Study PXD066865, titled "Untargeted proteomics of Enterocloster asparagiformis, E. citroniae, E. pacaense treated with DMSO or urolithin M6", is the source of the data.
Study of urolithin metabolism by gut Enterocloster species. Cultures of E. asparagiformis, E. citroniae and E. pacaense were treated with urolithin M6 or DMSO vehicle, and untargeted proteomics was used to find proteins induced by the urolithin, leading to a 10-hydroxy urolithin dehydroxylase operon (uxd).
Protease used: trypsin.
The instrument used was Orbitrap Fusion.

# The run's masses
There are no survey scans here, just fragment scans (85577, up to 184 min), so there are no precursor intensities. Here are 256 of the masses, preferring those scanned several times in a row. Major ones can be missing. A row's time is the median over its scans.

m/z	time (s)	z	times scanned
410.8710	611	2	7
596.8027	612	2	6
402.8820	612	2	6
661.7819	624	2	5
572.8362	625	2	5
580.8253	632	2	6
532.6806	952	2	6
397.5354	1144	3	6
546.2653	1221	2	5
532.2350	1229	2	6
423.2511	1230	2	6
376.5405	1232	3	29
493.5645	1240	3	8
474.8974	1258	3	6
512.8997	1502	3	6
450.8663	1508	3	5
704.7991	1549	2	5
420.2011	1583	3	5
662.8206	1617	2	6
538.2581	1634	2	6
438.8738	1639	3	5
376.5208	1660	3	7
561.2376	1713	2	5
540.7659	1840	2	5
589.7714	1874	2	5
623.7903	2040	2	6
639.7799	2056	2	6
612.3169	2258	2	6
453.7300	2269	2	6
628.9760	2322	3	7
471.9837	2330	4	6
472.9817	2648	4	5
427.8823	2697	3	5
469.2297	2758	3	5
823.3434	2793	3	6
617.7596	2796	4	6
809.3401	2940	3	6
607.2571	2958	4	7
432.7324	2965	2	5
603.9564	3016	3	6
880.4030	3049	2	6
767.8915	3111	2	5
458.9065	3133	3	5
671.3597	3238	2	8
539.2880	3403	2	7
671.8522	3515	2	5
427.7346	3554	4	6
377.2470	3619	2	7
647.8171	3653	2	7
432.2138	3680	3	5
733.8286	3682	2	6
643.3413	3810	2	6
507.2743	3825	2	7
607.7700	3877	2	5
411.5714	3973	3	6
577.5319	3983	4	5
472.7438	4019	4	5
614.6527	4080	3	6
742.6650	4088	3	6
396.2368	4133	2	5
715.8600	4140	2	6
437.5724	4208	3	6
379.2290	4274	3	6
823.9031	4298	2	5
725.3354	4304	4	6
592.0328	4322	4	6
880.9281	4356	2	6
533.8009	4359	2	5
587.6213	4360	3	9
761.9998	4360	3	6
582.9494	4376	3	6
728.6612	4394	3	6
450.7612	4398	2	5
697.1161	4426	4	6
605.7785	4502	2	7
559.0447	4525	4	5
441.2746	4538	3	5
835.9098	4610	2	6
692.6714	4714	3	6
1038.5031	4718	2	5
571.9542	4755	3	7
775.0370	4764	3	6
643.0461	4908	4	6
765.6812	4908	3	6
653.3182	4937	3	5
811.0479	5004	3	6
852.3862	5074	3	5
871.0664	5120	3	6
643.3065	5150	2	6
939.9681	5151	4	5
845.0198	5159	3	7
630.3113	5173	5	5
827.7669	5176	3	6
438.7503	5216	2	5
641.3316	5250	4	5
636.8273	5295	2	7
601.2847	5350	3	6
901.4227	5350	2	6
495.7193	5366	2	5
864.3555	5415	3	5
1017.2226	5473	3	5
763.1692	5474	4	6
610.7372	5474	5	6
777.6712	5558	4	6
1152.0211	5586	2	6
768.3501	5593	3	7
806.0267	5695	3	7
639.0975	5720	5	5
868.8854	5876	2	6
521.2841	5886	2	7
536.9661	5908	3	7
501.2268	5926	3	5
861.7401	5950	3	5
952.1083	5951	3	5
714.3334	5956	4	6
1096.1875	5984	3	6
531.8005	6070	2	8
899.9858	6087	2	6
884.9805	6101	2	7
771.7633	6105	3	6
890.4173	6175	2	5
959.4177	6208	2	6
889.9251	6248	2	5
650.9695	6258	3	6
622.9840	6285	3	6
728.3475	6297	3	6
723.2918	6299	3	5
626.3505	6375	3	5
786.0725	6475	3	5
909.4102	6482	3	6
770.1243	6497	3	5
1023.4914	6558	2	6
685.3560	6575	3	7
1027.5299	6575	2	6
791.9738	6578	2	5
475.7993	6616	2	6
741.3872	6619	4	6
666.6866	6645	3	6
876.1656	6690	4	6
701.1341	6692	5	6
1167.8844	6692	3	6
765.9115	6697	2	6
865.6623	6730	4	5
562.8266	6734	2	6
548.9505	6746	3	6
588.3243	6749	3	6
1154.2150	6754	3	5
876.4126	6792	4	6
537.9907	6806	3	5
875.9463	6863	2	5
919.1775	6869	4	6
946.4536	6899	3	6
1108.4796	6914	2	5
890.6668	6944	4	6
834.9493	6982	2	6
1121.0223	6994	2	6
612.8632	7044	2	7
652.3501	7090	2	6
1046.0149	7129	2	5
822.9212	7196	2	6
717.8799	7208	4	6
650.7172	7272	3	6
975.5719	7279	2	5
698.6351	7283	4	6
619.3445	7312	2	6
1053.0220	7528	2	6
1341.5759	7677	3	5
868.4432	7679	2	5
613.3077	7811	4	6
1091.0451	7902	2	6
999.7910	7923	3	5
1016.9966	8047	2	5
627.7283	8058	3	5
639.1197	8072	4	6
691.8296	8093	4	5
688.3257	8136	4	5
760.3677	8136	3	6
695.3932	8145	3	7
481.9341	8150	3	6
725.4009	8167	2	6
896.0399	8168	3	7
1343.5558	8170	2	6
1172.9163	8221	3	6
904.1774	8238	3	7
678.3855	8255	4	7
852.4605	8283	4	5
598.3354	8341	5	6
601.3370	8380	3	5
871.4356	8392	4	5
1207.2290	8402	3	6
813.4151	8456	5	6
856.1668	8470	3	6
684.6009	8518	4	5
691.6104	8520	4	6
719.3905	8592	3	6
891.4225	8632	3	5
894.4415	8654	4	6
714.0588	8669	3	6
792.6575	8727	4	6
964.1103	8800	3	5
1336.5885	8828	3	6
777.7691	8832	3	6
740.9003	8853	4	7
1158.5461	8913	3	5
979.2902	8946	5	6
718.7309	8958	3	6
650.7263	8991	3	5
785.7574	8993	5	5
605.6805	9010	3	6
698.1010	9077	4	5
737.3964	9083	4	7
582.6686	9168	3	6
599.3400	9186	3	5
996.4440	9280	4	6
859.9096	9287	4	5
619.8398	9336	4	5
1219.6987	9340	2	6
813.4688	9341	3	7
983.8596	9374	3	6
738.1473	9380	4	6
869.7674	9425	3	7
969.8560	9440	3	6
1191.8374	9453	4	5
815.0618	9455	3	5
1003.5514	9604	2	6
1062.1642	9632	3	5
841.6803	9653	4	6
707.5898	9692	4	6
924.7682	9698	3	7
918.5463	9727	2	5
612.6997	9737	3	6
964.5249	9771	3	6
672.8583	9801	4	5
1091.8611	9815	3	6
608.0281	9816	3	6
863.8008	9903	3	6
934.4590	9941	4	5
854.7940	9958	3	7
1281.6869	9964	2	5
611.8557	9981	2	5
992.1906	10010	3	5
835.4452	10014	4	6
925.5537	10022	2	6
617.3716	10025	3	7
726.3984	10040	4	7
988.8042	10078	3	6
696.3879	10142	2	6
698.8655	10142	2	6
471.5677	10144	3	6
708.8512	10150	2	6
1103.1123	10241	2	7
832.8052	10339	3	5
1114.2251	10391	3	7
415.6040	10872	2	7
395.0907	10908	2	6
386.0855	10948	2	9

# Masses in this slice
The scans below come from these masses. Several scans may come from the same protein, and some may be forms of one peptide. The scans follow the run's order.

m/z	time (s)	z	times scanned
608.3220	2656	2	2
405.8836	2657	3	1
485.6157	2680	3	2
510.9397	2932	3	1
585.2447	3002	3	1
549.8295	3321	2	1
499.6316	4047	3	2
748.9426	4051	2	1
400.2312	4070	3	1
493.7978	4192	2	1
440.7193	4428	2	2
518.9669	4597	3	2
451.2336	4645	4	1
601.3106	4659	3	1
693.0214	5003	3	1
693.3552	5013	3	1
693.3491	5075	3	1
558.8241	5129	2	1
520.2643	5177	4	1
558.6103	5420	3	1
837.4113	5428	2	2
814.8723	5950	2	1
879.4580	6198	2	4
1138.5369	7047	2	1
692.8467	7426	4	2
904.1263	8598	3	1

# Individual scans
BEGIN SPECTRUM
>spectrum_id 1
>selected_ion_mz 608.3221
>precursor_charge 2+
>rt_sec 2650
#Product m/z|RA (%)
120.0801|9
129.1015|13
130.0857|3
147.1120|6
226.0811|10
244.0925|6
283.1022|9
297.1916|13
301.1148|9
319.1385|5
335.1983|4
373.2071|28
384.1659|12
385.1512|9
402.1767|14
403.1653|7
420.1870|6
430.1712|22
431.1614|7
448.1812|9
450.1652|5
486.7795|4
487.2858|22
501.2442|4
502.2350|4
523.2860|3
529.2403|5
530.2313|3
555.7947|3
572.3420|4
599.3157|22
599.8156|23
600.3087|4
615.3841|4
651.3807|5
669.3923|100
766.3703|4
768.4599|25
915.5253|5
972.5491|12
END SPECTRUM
Rank 1: ENGFVPAKPEK (confidence 99%)
Matched peaks: 120.08 (F immonium); 129.10 (y1-H2O); 130.09 (y1-NH3); 147.11 (y1); 226.08 (b2-H2O); 244.09 (b2); 283.10 (b3-H2O); 297.19 (int. PAK); 301.11 (b3); 319.14 (int. NGF); 335.20 (y6++); 373.21 (y3); 420.19 (a4); 430.17 (b4-H2O); 431.16 (b4-NH3); 448.18 (b4); 486.78 (y9++); 523.29 (int. PAKPE); 529.24 (b5-H2O); 572.34 (y5); 599.32 (precursor-H2O++); 599.82 (precursor-NH3++); 651.38 (y6-H2O); 669.39 (y6); 768.46 (y7); 915.53 (y8); 972.55 (y9)

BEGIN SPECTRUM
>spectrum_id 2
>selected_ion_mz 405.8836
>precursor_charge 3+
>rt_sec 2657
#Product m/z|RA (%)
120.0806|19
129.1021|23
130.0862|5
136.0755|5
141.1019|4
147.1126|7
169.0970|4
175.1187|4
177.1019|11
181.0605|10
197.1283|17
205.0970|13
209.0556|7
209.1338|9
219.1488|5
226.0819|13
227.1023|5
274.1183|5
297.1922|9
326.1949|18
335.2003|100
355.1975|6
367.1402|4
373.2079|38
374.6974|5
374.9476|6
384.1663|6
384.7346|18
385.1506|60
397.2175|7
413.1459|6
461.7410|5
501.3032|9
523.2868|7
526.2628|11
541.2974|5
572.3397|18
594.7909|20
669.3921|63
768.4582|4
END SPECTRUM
Same neutral mass as scan 1, at another charge and at about the same time. Shared peaks include scan 1's y1, y3, y5, y6, y6++ and y7.
Rank 1: ENGFVPAKPEK (confidence 99%)
Matched peaks: 120.08 (F immonium); 129.10 (y1-H2O); 130.09 (y1-NH3); 141.10 (int. PA-CO); 147.11 (y1); 169.10 (int. PA); 177.10 (int. GF-CO); 197.13 (int. VP); 205.10 (int. GF); 226.08 (b2-H2O); 227.10 (int. PE); 297.19 (int. PAK); 326.19 (y6-H2O++); 335.20 (y6++); 355.20 (y3-H2O); 373.21 (y3); 384.73 (y7++); 461.74 (b9-H2O++); 501.30 (y4); 523.29 (int. PAKPE); 526.26 (b10-H2O++); 572.34 (y5); 669.39 (y6); 768.46 (y7)

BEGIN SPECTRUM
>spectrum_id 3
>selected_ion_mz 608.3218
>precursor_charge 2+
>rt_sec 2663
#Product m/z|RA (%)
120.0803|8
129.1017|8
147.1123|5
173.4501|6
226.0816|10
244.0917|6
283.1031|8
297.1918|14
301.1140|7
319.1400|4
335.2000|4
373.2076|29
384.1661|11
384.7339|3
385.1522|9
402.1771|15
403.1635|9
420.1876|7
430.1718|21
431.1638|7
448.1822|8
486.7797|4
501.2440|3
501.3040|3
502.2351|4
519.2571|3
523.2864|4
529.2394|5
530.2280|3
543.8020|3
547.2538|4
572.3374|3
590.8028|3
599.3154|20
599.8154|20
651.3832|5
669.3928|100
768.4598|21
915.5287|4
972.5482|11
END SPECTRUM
Same neutral mass as scan 2, at another charge and at about the same time. Shared peaks include scan 2's y1, y3, y4, y5, y6, y6++, y7 and y7++.
Rank 1: ENGFVPAKPEK (confidence 99%)
Matched peaks: 120.08 (F immonium); 129.10 (y1-H2O); 147.11 (y1); 226.08 (b2-H2O); 244.09 (b2); 283.10 (b3-H2O); 297.19 (int. PAK); 301.11 (b3); 319.14 (int. NGF); 335.20 (y6++); 373.21 (y3); 384.73 (y7++); 420.19 (a4); 430.17 (b4-H2O); 448.18 (b4); 486.78 (y9++); 501.30 (y4); 519.26 (a5); 523.29 (int. PAKPE); 529.24 (b5-H2O); 530.23 (b5-NH3); 543.80 (y10++); 547.25 (b5); 572.34 (y5); 599.32 (precursor-H2O++); 599.82 (precursor-H2O++ isotope); 651.38 (y6-H2O); 669.39 (y6); 768.46 (y7); 915.53 (y8); 972.55 (y9)

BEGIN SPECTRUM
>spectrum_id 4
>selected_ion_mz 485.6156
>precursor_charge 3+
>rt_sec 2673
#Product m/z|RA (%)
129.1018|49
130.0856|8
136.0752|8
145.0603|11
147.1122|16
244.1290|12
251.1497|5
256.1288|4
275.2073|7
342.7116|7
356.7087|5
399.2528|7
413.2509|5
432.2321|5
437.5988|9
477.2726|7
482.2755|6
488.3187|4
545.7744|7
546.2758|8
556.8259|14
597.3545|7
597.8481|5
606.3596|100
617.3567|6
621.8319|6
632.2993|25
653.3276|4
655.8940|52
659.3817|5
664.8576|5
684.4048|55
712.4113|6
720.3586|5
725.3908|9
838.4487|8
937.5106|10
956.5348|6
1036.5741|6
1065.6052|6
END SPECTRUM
Rank 1: SGVVRPEIENVKK (confidence 99%)
Matched peaks: 129.10 (y1-H2O); 130.09 (y1-NH3); 145.06 (b2); 147.11 (y1); 244.13 (b3); 275.21 (y2); 437.60 (y11+++); 482.28 (b5-NH3); 488.32 (y4); 556.83 (y9++); 597.35 (y10-H2O++); 597.85 (y10-NH3++); 606.36 (y10++); 617.36 (y5); 655.89 (y11++); 684.40 (y12++); 725.39 (b7); 956.53 (y8)

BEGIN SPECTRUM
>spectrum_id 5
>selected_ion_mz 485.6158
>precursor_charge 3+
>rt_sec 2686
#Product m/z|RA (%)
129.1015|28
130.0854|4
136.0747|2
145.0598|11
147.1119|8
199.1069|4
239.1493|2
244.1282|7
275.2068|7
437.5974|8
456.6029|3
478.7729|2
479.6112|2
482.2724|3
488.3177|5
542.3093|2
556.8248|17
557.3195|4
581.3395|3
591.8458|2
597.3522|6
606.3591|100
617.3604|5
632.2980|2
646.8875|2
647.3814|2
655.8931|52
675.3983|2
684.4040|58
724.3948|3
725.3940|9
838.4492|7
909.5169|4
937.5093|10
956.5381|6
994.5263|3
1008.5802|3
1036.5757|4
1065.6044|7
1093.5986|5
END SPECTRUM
Same precursor as scan 4 and at about the same time. Shared peaks include that scan's y4, y5, y8, y9++, y10++, y11++, y11+++ and y12++.
Rank 1: SGVVRPEIENVKK (confidence 99%)
Matched peaks: 129.10 (y1-H2O); 130.09 (y1-NH3); 145.06 (b2); 147.11 (y1); 244.13 (b3); 275.21 (y2); 437.60 (y11+++); 456.60 (y12+++); 478.77 (y8++); 479.61 (precursor-H2O+++); 482.27 (b5-NH3); 488.32 (y4); 556.82 (y9++); 597.35 (y10-H2O++); 606.36 (y10++); 617.36 (y5); 646.89 (y11-H2O++); 647.38 (y11-NH3++); 655.89 (y11++); 675.40 (y12-H2O++); 684.40 (y12++); 725.39 (b7); 956.54 (y8)

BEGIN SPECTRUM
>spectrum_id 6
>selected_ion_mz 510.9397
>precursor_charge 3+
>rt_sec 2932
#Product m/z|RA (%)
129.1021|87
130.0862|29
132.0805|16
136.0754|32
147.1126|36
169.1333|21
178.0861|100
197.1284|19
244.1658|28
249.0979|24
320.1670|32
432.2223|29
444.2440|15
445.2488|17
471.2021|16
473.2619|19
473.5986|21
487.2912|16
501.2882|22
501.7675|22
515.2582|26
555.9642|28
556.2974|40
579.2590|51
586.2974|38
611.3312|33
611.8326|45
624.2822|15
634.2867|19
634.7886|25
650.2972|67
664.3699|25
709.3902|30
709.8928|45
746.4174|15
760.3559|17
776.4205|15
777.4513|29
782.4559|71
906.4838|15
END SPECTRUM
Rank 1: KVAVVGGGNVAM(ox)DAAR (confidence 90%)
Matched peaks: 432.22 (y4); 515.26 (y5-CH4SO); 579.26 (y5); 586.30 (y6-CH4SO); 650.30 (y6); 782.46 (b9)

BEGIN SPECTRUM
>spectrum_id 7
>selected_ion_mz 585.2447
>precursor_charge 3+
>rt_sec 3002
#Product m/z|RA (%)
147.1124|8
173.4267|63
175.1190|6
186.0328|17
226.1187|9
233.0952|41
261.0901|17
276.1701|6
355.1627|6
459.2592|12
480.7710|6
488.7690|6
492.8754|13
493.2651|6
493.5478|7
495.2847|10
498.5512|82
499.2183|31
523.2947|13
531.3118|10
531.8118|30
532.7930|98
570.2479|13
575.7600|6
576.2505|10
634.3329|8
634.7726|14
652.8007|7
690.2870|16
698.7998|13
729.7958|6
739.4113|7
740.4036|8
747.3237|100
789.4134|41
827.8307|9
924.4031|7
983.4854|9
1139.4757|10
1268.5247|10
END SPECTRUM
Rank 1: VC[+58.0055]PQESQC[+58.0055]EGKC[+58.0055]IR (confidence 90%)
Matched peaks: 175.12 (y1); 233.10 (a2); 261.09 (b2); 355.16 (int. PQE); 498.55 (y12+++); 570.25 (y9++); 634.33 (y5); 634.77 (y10++); 690.29 (y11-NH3++); 698.80 (y11++); 747.32 (y12++); 827.83 (y13++); 924.40 (y7); 1139.48 (y9); 1268.52 (y10)

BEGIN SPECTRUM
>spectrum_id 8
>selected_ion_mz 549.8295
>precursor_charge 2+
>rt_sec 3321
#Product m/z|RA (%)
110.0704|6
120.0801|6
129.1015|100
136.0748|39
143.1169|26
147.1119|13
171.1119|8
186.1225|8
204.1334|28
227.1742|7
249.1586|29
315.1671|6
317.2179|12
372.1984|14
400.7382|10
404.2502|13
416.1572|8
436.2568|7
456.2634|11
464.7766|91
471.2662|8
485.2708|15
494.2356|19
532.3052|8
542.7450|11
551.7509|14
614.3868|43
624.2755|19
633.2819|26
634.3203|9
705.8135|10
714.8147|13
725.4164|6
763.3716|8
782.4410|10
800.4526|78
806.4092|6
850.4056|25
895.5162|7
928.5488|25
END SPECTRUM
Rank 1: GIKGEPISIGK (confidence 99%)
Matched peaks: 129.10 (y1-H2O); 143.12 (a2); 147.11 (y1); 171.11 (b2); 186.12 (y2-H2O); 204.13 (y2); 315.17 (int. KGE); 317.22 (y3); 404.25 (y4); 456.26 (y9-NH3++); 464.78 (y9++); 485.27 (b5); 614.39 (y6); 725.42 (y7-H2O); 782.44 (b8); 800.45 (y8); 895.52 (b9); 928.55 (y9)

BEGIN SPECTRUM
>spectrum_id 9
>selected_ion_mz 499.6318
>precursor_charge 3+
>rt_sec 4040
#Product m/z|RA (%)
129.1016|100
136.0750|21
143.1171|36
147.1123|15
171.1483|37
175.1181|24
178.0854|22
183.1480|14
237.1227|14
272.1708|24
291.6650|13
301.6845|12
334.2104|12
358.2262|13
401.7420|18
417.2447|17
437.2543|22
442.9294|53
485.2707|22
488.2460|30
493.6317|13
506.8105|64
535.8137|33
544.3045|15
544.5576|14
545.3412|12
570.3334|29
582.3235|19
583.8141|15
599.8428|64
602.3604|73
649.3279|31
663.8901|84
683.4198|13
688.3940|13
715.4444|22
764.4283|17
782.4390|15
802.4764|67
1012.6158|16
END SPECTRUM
Relative to scan 8, the neutral mass is about 398.23 Da heavier. Recurring here: scan 8's b5 and b8. Shifted by that mass: that scan's y1 to 545.34 (y4 here), y2 to 602.36 (y5 here), y3 to 715.44 (y6 here), y4 to 802.48 (y7 here), y6 to 1012.62 (y9 here).
Rank 1: GIKGEPISIGKLER (confidence 99%)
Matched peaks: 143.12 (a2); 175.12 (y1); 291.67 (b6++); 301.68 (y5++); 358.23 (y6++); 401.74 (y7++); 417.24 (y3); 442.93 (y12+++); 485.27 (b5); 493.63 (precursor-H2O+++); 506.81 (y9++); 545.34 (y4); 582.32 (b6); 599.84 (y11++); 602.36 (y5); 663.89 (y12++); 715.44 (y6); 764.43 (b8-H2O); 782.44 (b8); 802.48 (y7); 1012.62 (y9)

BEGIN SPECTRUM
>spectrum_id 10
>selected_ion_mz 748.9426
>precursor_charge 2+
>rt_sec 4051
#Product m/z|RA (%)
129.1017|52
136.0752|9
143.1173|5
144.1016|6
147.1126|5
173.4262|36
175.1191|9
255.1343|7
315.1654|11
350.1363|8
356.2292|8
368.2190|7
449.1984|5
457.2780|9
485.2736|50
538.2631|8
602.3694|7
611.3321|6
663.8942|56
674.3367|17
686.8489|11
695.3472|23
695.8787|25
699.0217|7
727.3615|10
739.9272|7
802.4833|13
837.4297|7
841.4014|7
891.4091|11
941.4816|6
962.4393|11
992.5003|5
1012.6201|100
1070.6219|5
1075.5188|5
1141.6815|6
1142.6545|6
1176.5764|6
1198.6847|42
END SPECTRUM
Same neutral mass as scan 9, in a different charge state and at about the same time. The peaks in common include that scan's b5, y1, y5, y7, y9 and y12++.
Rank 1: GIKGEPISIGKLER (confidence 99%)
Matched peaks: 143.12 (a2); 175.12 (y1); 315.17 (int. KGE); 356.23 (b4); 457.28 (a5); 485.27 (b5); 602.37 (y5); 663.89 (y12++); 802.48 (y7); 1012.62 (y9); 1198.68 (y11)

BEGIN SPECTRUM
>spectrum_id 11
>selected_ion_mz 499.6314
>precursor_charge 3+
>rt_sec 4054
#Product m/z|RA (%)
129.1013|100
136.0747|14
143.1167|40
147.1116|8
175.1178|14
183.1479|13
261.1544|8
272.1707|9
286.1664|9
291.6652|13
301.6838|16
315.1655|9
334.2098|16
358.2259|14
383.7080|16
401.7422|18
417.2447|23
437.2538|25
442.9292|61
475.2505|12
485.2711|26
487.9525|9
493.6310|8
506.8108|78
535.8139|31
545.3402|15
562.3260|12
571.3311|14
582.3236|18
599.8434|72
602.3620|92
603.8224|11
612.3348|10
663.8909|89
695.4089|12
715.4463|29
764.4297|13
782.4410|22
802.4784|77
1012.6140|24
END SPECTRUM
Same precursor as scan 9 and at about the same time. Shared peaks include that scan's y6++, y7, y7++, y9, y9++, y11++, y12++ and y12+++.
Rank 1: GIKGEPISIGKLER (confidence 99%)
Matched peaks: 143.12 (a2); 175.12 (y1); 291.67 (b6++); 301.68 (y5++); 315.17 (int. KGE); 358.23 (y6++); 401.74 (y7++); 417.24 (y3); 442.93 (y12+++); 485.27 (b5); 493.63 (precursor-H2O+++); 506.81 (y9++); 545.34 (y4); 562.33 (y10-H2O++); 571.33 (y10++); 582.32 (b6); 599.84 (y11++); 602.36 (y5); 663.89 (y12++); 695.41 (b7); 715.45 (y6); 764.43 (b8-H2O); 782.44 (b8); 802.48 (y7); 1012.61 (y9)

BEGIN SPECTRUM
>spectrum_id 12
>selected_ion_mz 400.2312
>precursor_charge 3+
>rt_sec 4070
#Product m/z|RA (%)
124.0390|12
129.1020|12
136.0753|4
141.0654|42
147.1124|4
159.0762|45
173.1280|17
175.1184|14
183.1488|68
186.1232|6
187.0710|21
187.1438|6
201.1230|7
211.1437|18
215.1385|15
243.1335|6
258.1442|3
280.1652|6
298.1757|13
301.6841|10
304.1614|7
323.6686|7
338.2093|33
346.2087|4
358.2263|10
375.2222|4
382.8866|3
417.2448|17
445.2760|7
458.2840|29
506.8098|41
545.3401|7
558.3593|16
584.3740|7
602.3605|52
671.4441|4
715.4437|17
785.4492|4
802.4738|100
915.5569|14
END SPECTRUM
Compared with scan 10, this peptide measures about 298.20 Da lighter. The peaks in common include that scan's y1, y5 and y7. Shifted by that mass: that scan's b5 to 187.07 (b2 here).
Rank 1: GEPISIGKLER (confidence 99%)
Matched peaks: 159.08 (a2); 173.13 (int. IS-CO); 175.12 (y1); 183.15 (int. PI-CO); 186.12 (int. GK); 187.07 (b2); 201.12 (int. IS); 211.14 (int. PI); 215.14 (int. LE-CO); 243.13 (int. LE); 258.14 (int. SIG); 280.17 (int. PIS-H2O); 298.18 (int. PIS); 301.68 (y5++); 304.16 (y2); 338.21 (y9+++); 358.23 (y6++); 417.24 (y3); 458.28 (y8++); 506.81 (y9++); 545.34 (y4); 602.36 (y5); 715.44 (y6); 785.45 (y7-NH3); 802.47 (y7); 915.56 (y8)

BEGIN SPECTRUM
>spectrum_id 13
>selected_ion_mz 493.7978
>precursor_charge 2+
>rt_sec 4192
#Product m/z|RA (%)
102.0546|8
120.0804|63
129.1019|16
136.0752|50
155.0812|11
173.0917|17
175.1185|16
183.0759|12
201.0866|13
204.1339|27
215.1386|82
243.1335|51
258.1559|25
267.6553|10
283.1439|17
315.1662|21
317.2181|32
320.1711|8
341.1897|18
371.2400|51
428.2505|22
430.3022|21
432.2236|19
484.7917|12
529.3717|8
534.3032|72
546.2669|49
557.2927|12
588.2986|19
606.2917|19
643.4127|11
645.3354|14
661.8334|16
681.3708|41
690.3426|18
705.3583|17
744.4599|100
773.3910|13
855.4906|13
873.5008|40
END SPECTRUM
Rank 1: IETNVIIGK (confidence 99%)
Matched peaks: 102.05 (E immonium); 129.10 (y1-H2O); 204.13 (y2); 215.14 (a2); 243.13 (b2); 315.17 (int. TNV); 317.22 (y3); 428.25 (y8-H2O++); 430.30 (y4); 484.79 (precursor-H2O++); 529.37 (y5); 557.29 (b5); 643.41 (y6); 744.46 (y7); 855.49 (y8-H2O); 873.50 (y8)

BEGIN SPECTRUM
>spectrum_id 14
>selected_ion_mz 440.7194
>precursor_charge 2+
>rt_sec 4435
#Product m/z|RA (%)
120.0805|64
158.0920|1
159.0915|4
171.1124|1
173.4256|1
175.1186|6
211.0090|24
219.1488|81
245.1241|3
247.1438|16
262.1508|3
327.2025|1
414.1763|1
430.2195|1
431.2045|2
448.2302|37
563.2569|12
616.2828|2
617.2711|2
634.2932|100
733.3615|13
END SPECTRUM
Rank 1: FVADWSR (confidence 99%)
Matched peaks: 120.08 (F immonium); 158.09 (y1-NH3); 159.09 (W immonium); 171.11 (int. VA); 175.12 (y1); 219.15 (a2); 245.12 (y2-NH3); 247.14 (b2); 262.15 (y2); 430.22 (y3-H2O); 431.20 (y3-NH3); 448.23 (y3); 563.26 (y4); 616.28 (y5-H2O); 617.27 (y5-NH3); 634.29 (y5); 733.36 (y6)

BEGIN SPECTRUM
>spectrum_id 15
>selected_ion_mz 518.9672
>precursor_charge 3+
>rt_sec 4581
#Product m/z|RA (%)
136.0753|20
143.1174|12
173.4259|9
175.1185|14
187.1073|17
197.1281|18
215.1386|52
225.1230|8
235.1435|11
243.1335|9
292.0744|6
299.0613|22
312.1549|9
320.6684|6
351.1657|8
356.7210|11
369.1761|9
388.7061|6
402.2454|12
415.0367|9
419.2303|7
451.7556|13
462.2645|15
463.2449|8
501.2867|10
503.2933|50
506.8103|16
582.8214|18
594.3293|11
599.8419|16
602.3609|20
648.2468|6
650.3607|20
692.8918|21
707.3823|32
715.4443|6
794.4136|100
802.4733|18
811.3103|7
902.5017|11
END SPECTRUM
Compared with scan 9, this peptide measures about 58.01 Da heavier. Recurring here: that scan's y1, y5, y6, y7, y9++ and y11++. Shifted by that mass, divided by the ion's charge: scan 9's b6++ to 320.67, y12++ to 692.89, y12+++ to 462.26.
Rank 1: GIK(cm)GEPISIGKLER (confidence 75%)
Matched peaks: 143.12 (a2); 175.12 (y1); 312.15 (b6-NH3++); 320.67 (b6++); 462.26 (y12+++); 506.81 (y9++); 599.84 (y11++); 602.36 (y5); 692.89 (y12++); 715.44 (y6); 802.47 (y7)

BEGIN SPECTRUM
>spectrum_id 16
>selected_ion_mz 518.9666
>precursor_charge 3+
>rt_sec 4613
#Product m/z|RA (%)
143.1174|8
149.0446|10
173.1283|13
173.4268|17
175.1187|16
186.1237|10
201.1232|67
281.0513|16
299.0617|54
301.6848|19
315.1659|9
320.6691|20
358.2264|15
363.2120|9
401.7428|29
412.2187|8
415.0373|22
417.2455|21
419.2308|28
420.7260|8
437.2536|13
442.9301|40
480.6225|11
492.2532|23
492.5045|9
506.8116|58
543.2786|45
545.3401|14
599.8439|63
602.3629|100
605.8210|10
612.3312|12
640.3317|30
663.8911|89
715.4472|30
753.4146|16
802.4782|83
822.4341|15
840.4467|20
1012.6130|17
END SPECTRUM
Rank 1: GIK(cm)GEPISIGKLER (confidence 30%)
Matched peaks: 143.12 (a2); 173.13 (int. IS-CO); 175.12 (y1); 186.12 (int. GK); 201.12 (int. IS); 301.68 (y5++); 320.67 (b6++); 358.23 (y6++); 401.74 (y7++); 417.25 (y3); 420.73 (b8++); 506.81 (y9++); 543.28 (b5); 545.34 (y4); 599.84 (y11++); 602.36 (y5); 612.33 (a6); 640.33 (b6); 715.45 (y6); 753.41 (b7); 802.48 (y7); 822.43 (b8-H2O); 840.45 (b8); 1012.61 (y9)

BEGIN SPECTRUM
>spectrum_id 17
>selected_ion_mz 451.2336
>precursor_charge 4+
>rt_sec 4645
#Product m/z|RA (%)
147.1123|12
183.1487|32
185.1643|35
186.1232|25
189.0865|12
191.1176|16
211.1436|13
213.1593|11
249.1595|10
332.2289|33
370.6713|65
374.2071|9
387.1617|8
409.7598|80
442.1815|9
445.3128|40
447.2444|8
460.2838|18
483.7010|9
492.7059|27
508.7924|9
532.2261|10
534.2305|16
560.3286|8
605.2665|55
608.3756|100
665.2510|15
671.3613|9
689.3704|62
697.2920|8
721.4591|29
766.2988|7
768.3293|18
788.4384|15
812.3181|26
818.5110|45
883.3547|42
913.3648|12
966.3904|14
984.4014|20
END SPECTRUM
Rank 1: AFRDDYDTPIYLGKK (confidence 99%)
Matched peaks: 147.11 (y1); 183.15 (int. PI-CO); 186.12 (int. GK); 191.12 (a2); 211.14 (int. PI); 332.23 (y3); 374.21 (int. PIY); 387.16 (int. RDD); 409.76 (y7++); 442.18 (b7++); 445.31 (y4); 460.28 (y8++); 483.70 (b8-H2O++); 492.71 (b8++); 508.79 (y9-H2O++); 532.23 (b9-H2O++); 534.23 (int. FRDD); 605.27 (b5); 608.38 (y5); 721.46 (y6); 768.33 (b6); 818.51 (y7); 883.35 (b7); 966.39 (b8-H2O); 984.40 (b8)

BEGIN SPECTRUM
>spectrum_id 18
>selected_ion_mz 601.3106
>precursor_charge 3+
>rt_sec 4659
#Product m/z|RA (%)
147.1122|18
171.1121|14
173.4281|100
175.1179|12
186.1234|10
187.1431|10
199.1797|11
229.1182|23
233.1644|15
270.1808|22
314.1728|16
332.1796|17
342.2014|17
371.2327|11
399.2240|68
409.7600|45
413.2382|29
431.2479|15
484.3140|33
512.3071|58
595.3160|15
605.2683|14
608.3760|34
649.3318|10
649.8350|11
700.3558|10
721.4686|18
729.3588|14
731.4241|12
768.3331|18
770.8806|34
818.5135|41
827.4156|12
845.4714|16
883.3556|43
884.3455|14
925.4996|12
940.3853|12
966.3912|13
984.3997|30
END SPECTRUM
The same neutral mass as scan 17, in a different charge state and at about the same time. The peaks in common include that scan's b6, b7, b8, y1, y5, y6, y7 and y7++.
Rank 1: AFRDDYDTPIYLGKK (confidence 99%)
Matched peaks: 147.11 (y1); 409.76 (y7++); 605.27 (b5); 608.38 (y5); 721.47 (y6); 768.33 (b6); 818.51 (y7); 883.36 (b7); 966.39 (b8-H2O); 984.40 (b8)

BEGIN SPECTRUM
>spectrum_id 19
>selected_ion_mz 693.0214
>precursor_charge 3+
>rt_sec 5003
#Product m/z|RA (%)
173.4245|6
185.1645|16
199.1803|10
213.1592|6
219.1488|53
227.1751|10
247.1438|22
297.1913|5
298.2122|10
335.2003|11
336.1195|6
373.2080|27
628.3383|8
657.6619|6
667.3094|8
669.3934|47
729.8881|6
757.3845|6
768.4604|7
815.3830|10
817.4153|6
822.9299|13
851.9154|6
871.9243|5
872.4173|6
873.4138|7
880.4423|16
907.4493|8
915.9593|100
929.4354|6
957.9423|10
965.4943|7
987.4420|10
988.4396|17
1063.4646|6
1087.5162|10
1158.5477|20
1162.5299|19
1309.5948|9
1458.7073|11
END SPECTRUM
Against scan 1, this peptide measures about 861.41 Da heavier. The peaks in common include that scan's y3, y6, y6++ and y7. Moved by the same mass: that scan's b3 to 1162.53 (b10 here), b4 to 1309.59 (b11 here).
Rank 1: FVADWSRENGFVPAKPEK (confidence 99%)
Matched peaks: 219.15 (a2); 247.14 (b2); 297.19 (int. PAK); 335.20 (y6++); 373.21 (y3); 669.39 (y6); 729.89 (y13++); 768.46 (y7); 822.93 (y14++); 871.92 (y15-NH3++); 880.44 (y15++); 907.45 (y16-NH3++); 915.96 (y16++); 965.49 (y17++); 1162.53 (b10); 1309.59 (b11)
Another precursor seems to contribute: LLAVDDEPDIQR/2 at m/z 692.36, with 227.18 (b2); 298.21 (b3); 628.34 (y5); 757.38 (y6); 987.44 (y8)

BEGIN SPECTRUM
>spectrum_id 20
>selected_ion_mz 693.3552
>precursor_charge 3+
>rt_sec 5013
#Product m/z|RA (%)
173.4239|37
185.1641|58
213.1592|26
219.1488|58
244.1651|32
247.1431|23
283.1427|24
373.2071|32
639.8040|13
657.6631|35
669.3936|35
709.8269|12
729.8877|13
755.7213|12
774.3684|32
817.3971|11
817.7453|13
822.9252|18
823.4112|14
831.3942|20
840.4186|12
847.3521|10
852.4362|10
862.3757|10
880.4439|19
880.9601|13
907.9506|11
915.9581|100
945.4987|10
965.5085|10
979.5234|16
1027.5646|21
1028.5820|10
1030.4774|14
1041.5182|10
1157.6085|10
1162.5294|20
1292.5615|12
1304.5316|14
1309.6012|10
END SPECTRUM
Rank 1: FVADWSRENGFVPAKPEK as its M+1 isotope (confidence 99%)
Matched peaks: 219.15 (a2); 247.14 (b2); 373.21 (y3); 669.39 (y6); 729.89 (y13++); 822.93 (y14++); 880.44 (y15++); 915.96 (y16++); 965.51 (y17++); 1162.53 (b10); 1292.56 (b11-NH3); 1309.60 (b11)

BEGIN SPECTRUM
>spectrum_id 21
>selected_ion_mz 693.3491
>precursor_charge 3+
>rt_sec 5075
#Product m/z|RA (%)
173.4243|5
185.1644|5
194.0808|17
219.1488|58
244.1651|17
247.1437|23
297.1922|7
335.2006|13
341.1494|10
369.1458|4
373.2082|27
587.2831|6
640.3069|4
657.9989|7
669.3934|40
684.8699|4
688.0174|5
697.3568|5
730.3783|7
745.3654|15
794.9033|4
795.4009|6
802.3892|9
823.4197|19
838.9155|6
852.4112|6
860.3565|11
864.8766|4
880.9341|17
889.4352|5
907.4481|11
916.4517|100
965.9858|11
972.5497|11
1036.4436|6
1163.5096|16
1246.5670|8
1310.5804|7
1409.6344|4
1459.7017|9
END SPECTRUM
Relative to scan 19, the neutral mass is about 0.98 Da heavier. Recurring here: that scan's b2, y3, y6 and y6++. Shifted by that mass, divided by the ion's charge: that scan's b10 to 1163.51, b11 to 1310.58, y13++ to 730.38, y14++ to 823.42, y15++ to 880.93.
Rank 1: FVADWSREN(deam)GFVPAKPEK (confidence 95%)
Matched peaks: 219.15 (a2); 247.14 (b2); 297.19 (int. PAK); 335.20 (y6++); 373.21 (y3); 669.39 (y6); 730.38 (y13++); 823.42 (y14++); 880.93 (y15++); 907.45 (y16-H2O++); 916.45 (y16++); 965.99 (y17++); 972.55 (y9); 1163.51 (b10); 1310.58 (b11)

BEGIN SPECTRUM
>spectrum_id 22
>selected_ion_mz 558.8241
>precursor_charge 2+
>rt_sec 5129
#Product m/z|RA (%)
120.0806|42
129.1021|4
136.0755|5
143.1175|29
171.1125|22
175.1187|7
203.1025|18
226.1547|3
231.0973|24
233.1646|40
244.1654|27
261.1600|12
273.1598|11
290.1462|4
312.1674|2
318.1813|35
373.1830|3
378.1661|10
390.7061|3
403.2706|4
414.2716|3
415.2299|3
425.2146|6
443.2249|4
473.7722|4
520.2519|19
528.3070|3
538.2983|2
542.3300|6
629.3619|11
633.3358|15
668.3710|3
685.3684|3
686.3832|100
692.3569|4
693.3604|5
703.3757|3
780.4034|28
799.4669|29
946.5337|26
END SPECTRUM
Rank 1: AVFIGSGAGLPK (confidence 99%)
Matched peaks: 120.08 (F immonium); 129.10 (y1-H2O); 143.12 (a2); 171.11 (b2); 226.15 (y2-H2O); 233.16 (int. FI-CO); 244.17 (y2); 261.16 (int. FI); 318.18 (b3); 414.27 (y4); 473.77 (y10++); 542.33 (y6); 629.36 (y7); 668.37 (y8-H2O); 685.37 (b8-H2O); 686.38 (y8); 703.38 (b8); 799.47 (y9); 946.53 (y10)

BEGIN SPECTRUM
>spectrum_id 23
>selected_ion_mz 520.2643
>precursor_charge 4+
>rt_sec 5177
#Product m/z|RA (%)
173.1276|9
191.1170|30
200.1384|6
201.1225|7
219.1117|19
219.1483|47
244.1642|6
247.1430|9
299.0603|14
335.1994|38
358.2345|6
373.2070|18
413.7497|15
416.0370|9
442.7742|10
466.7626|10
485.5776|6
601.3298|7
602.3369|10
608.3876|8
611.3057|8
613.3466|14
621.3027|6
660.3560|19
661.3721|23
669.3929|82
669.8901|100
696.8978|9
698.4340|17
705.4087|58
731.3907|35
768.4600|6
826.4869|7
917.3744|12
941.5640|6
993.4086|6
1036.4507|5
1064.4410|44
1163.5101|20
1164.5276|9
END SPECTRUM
The same neutral mass as scan 21, in a different charge state, but 2 min later. Shared peaks include that scan's b2, b10, y3, y6 and y6++.
Rank 1: FVADWSREN(deam)GFVPAKPEK (confidence 75%)
Matched peaks: 219.15 (a2); 247.14 (b2); 335.20 (y6++); 373.21 (y3); 611.31 (y16+++); 669.39 (y6); 768.46 (y7); 1163.51 (b10)

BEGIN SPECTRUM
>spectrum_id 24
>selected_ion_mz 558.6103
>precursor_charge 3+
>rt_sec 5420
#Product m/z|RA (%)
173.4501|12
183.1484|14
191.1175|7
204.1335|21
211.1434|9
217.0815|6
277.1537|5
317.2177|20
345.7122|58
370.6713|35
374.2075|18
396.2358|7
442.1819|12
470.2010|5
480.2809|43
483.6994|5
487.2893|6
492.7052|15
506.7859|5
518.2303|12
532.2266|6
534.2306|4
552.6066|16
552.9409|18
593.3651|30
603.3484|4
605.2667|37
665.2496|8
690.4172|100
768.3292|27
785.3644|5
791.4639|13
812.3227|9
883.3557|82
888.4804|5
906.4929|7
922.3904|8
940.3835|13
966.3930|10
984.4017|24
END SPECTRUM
Relative to scan 17, this peptide measures about 128.10 Da lighter. Shared peaks include scan 17's b5, b6, b7, b7++, b8 and b8++. Moved by the same mass: scan 17's y3 to 204.13 (y2 here), y4 to 317.22 (y3 here), y5 to 480.28 (y4 here), y6 to 593.37 (y5 here), y7 to 690.42 (y6 here).
Rank 1: AFRDDYDTPIYLGK (confidence 99%)
Matched peaks: 183.15 (int. PI-CO); 191.12 (a2); 204.13 (y2); 211.14 (int. PI); 217.08 (int. DT); 277.15 (int. IY); 317.22 (y3); 345.71 (y6++); 374.21 (int. PIY); 396.24 (y7++); 442.18 (b7++); 480.28 (y4); 483.70 (b8-H2O++); 487.29 (int. PIYL); 492.71 (b8++); 532.23 (b9-H2O++); 534.23 (int. FRDD); 552.61 (precursor-H2O+++); 552.94 (precursor-H2O+++ isotope); 593.37 (y5); 605.27 (b5); 690.42 (y6); 768.33 (b6); 791.46 (y7); 883.36 (b7); 888.48 (y8-H2O); 906.49 (y8); 966.39 (b8-H2O); 984.40 (b8)

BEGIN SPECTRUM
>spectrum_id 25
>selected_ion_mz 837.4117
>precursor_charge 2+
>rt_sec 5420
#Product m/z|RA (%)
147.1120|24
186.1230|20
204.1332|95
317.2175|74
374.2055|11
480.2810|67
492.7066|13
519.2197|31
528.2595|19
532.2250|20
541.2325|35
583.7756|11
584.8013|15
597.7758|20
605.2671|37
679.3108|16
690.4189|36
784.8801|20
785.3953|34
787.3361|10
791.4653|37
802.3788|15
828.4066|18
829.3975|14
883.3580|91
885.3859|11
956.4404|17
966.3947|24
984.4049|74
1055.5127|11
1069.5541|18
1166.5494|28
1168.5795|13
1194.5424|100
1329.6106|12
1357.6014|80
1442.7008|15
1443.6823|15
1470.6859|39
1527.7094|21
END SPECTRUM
The same neutral mass as scan 24, in a different charge state and at about the same time. The peaks in common include scan 24's b7, b8, b8++, y2, y3, y4, y6 and y7.
Rank 1: AFRDDYDTPIYLGK (confidence 99%)
Matched peaks: 147.11 (y1); 186.12 (y2-H2O); 204.13 (y2); 317.22 (y3); 374.21 (int. PIY); 480.28 (y4); 492.71 (b8++); 532.23 (b9-H2O++); 541.23 (b9++); 597.78 (b10++); 605.27 (b5); 679.31 (b11++); 690.42 (y6); 791.47 (y7); 828.41 (precursor-H2O++); 883.36 (b7); 966.39 (b8-H2O); 984.40 (b8); 1069.55 (y9); 1166.55 (a10); 1194.54 (b10); 1329.61 (a11); 1357.60 (b11); 1442.70 (a12); 1470.69 (b12); 1527.71 (b13)

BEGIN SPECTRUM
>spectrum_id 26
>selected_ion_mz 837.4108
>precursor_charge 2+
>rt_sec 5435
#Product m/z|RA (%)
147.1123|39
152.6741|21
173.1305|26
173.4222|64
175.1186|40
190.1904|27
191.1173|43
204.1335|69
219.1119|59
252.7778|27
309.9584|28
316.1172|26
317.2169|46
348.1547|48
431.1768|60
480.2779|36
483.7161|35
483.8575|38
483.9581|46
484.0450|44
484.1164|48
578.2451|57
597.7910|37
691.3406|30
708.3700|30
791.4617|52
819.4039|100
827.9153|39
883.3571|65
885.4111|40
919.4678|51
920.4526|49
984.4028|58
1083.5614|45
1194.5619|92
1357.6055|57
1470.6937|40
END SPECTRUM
The same precursor as scan 25 and at about the same time. The peaks in common include that scan's b8, b11, b12, y1, y2, y3, y4 and y7.
Rank 1: AFRDDYDTPIYLGK (confidence 99%)
Matched peaks: 147.11 (y1); 191.12 (a2); 204.13 (y2); 219.11 (b2); 317.22 (y3); 480.28 (y4); 791.46 (y7); 883.36 (b7); 984.40 (b8); 1357.61 (b11); 1470.69 (b12)

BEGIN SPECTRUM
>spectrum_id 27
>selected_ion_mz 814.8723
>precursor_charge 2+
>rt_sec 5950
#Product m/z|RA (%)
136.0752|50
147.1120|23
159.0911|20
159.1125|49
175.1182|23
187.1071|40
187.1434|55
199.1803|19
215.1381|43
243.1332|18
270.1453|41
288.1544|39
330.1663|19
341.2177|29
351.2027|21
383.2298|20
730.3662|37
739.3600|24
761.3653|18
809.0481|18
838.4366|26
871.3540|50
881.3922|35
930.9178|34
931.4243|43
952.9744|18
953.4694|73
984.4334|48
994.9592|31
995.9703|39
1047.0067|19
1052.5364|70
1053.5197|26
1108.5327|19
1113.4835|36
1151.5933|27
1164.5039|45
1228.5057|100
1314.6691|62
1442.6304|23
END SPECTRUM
Rank 1: SVTIDELM(ox)DEEGFK (confidence 99%)
Matched peaks: 147.11 (y1); 159.11 (a2); 187.11 (b2); 270.15 (b3-H2O); 288.15 (b3); 330.17 (int. TID); 351.20 (y3); 383.23 (b4-H2O); 871.35 (y7); 984.43 (y8); 1113.48 (y9); 1164.50 (y10-CH4SO); 1228.51 (y10); 1442.63 (y12)
Another precursor seems to contribute: KWYVVDATGYTLGR/2 at m/z 814.92, with 175.12 (y1); 838.44 (y8); 953.47 (y9); 1052.54 (y10); 1314.67 (y12)

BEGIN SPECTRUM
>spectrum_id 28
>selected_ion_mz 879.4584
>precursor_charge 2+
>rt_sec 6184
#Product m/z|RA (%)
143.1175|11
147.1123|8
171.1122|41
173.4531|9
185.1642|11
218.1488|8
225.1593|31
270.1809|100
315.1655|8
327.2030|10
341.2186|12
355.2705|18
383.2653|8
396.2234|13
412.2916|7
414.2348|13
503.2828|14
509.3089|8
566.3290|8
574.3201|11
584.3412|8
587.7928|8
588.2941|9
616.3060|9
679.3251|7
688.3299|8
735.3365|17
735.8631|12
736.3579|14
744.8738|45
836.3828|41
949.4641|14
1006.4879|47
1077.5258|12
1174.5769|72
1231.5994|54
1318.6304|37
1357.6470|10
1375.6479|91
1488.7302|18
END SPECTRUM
Rank 1: VAVIGSGPAGLTC[+58.0055]AGDLAK (confidence 90%)
Matched peaks: 143.12 (a2); 147.11 (y1); 171.11 (b2); 218.15 (y2); 270.18 (b3); 315.17 (int. IGSG); 341.22 (int. AVIG); 355.27 (a4); 383.27 (b4); 503.28 (y5); 509.31 (b6-H2O); 566.33 (b7-H2O); 574.32 (y6); 584.34 (b7); 587.79 (y12++); 588.29 (y12++ isotope); 616.31 (y13++); 679.33 (y15-H2O++); 688.33 (y15++); 735.34 (y7); 735.86 (y16-H2O++); 736.36 (y16-NH3++); 744.87 (y16++); 836.38 (y8); 949.46 (y9); 1006.49 (y10); 1077.53 (y11); 1174.58 (y12); 1231.60 (y13); 1318.63 (y14); 1357.65 (y15-H2O); 1375.65 (y15); 1488.73 (y16)

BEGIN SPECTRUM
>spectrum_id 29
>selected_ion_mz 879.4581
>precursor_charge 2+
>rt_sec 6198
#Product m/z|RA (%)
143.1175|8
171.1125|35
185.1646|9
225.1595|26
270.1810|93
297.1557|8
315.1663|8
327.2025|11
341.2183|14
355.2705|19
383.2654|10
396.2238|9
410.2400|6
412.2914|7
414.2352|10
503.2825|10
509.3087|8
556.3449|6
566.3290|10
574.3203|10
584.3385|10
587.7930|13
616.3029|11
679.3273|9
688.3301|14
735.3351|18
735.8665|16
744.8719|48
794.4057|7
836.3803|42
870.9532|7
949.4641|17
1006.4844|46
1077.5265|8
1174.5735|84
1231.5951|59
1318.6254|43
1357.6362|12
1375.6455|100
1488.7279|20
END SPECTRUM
Same precursor as scan 28 and at about the same time. Recurring here: that scan's y12++, y13, y13++, y14, y15, y15++, y16 and y16++.
Rank 1: VAVIGSGPAGLTC[+58.0055]AGDLAK (confidence 90%)
Matched peaks: 143.12 (a2); 171.11 (b2); 270.18 (b3); 315.17 (int. IGSG); 341.22 (int. AVIG); 355.27 (a4); 383.27 (b4); 503.28 (y5); 509.31 (b6-H2O); 556.34 (a7); 566.33 (b7-H2O); 574.32 (y6); 584.34 (b7); 587.79 (y12++); 616.30 (y13++); 679.33 (y15-H2O++); 688.33 (y15++); 735.34 (y7); 735.87 (y16-H2O++); 744.87 (y16++); 794.41 (y17++); 836.38 (y8); 870.95 (precursor-NH3++); 949.46 (y9); 1006.48 (y10); 1077.53 (y11); 1174.57 (y12); 1231.60 (y13); 1318.63 (y14); 1357.64 (y15-H2O); 1375.65 (y15); 1488.73 (y16)

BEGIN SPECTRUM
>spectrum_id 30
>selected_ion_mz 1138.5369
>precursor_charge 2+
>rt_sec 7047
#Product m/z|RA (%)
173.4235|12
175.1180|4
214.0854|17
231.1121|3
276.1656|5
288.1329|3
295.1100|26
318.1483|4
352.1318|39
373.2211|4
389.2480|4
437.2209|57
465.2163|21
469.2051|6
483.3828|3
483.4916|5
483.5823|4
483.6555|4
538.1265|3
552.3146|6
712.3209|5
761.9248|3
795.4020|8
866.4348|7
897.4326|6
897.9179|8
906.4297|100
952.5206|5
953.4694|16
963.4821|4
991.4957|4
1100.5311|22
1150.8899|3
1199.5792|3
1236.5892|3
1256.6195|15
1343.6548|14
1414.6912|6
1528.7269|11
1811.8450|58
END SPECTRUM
Rank 1: FM(ox)GIPGENASGVFSANEYLTR (confidence 99%)
Matched peaks: 175.12 (y1); 231.11 (b2-CH4SO); 276.17 (y2); 288.13 (b3-CH4SO); 295.11 (b2); 318.15 (int. M(ox)GI); 352.13 (b3); 389.25 (y3); 437.22 (a4); 465.22 (b4); 469.21 (int. PGENA); 552.31 (y4); 795.40 (y6); 866.43 (y7); 897.43 (y17-H2O++); 897.92 (y17-NH3++); 906.43 (y17++); 953.47 (y8); 991.50 (y19++); 1100.53 (y9); 1256.62 (y11); 1343.65 (y12); 1414.69 (y13); 1528.73 (y14); 1811.85 (y17)

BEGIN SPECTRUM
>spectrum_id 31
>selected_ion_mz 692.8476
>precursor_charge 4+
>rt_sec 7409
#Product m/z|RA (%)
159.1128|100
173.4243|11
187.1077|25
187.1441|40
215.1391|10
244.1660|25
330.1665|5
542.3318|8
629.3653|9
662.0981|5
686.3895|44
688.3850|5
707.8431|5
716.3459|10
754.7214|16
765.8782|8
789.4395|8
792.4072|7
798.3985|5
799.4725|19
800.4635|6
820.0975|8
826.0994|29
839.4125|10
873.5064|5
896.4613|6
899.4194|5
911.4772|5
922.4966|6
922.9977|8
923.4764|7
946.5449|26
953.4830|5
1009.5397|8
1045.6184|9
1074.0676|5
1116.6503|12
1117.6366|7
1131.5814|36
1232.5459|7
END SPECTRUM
Rank 1: unknown

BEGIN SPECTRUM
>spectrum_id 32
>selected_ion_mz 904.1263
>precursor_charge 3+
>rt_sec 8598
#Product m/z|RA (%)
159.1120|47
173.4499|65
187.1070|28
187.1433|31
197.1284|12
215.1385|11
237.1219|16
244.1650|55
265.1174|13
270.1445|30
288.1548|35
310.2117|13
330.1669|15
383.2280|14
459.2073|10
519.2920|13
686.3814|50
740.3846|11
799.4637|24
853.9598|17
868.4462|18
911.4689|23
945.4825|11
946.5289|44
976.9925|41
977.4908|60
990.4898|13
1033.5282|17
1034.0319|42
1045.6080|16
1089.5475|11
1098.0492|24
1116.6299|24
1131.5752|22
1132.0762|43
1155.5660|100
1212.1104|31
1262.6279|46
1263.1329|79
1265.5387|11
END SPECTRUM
Relative to scan 22, this peptide measures about 1593.72 Da heavier. Shared peaks include that scan's y2, y8, y9 and y10.
Rank 1: SVTIDELMDEEGFKAVFIGSGAGLPK (confidence 99%)
Matched peaks: 159.11 (a2); 187.11 (b2); 187.14 (int. TI-CO); 197.13 (int. TI-H2O); 215.14 (int. TI); 244.17 (y2); 270.14 (b3-H2O); 288.15 (b3); 330.17 (int. TID); 383.23 (b4-H2O); 459.21 (int. TIDE); 686.38 (y8); 740.38 (b7-H2O); 799.46 (y9); 853.96 (y17++); 911.47 (y18++); 946.53 (y10); 976.99 (y19++); 977.49 (y19++ isotope); 1033.53 (y20++); 1045.61 (y11); 1089.55 (y21-NH3++); 1098.05 (y21++); 1116.63 (y12); 1155.57 (y22++); 1212.11 (y23++); 1262.63 (y24++); 1263.13 (y24++ isotope)

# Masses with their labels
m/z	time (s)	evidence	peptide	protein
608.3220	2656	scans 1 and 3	ENGFVPAKPEK	gltA
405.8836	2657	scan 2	ENGFVPAKPEK	gltA
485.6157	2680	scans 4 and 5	SGVVRPEIENVKK	gltA
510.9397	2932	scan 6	KVAVVGGGNVAM(ox)DAAR	gltA
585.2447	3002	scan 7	VC[+58.0055]PQESQC[+58.0055]EGKC[+58.0055]IR	gltA
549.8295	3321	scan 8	GIKGEPISIGK	gltA
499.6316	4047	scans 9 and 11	GIKGEPISIGKLER	gltA
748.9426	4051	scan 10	GIKGEPISIGKLER	gltA
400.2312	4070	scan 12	GEPISIGKLER	gltA
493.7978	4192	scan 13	IETNVIIGK	gltA
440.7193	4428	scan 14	FVADWSR	gltA
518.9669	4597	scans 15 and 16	GIK(cm)GEPISIGKLER (uncertain)	gltA, if the peptide is right
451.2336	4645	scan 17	AFRDDYDTPIYLGKK	gltA
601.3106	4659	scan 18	AFRDDYDTPIYLGKK	gltA
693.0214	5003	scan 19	FVADWSRENGFVPAKPEK	gltA
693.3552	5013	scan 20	FVADWSRENGFVPAKPEK as its M+1 isotope	gltA
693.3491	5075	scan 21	FVADWSREN(deam)GFVPAKPEK	gltA
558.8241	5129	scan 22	AVFIGSGAGLPK	gltA
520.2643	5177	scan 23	FVADWSREN(deam)GFVPAKPEK (uncertain)	gltA, if the peptide is right
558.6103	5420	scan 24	AFRDDYDTPIYLGK	gltA
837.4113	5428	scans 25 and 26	AFRDDYDTPIYLGK	gltA
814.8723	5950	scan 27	SVTIDELM(ox)DEEGFK	gltA
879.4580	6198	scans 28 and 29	VAVIGSGPAGLTC[+58.0055]AGDLAK	gltA
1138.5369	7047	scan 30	FM(ox)GIPGENASGVFSANEYLTR	gltA
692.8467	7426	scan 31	not assigned	-
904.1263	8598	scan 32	SVTIDELMDEEGFKAVFIGSGAGLPK	gltA

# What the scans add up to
- Scans 1, 2, 3, 4, 5, 6, 7, 8, 9, 10, 11, 12, 13, 14, 17, 18, 19, 20, 21, 22, 24, 25, 26, 27, 28, 29, 30 and 32: 17 peptides of NADPH-dependent glutamate synthase (gltA, A0ABV1DFQ2, Enterocloster hominis). These scans cover residues 90-135, 141-159, 189-201, 206-261 and 267-296 of its 462 residues. Scans 15, 16 and 23 may belong here too.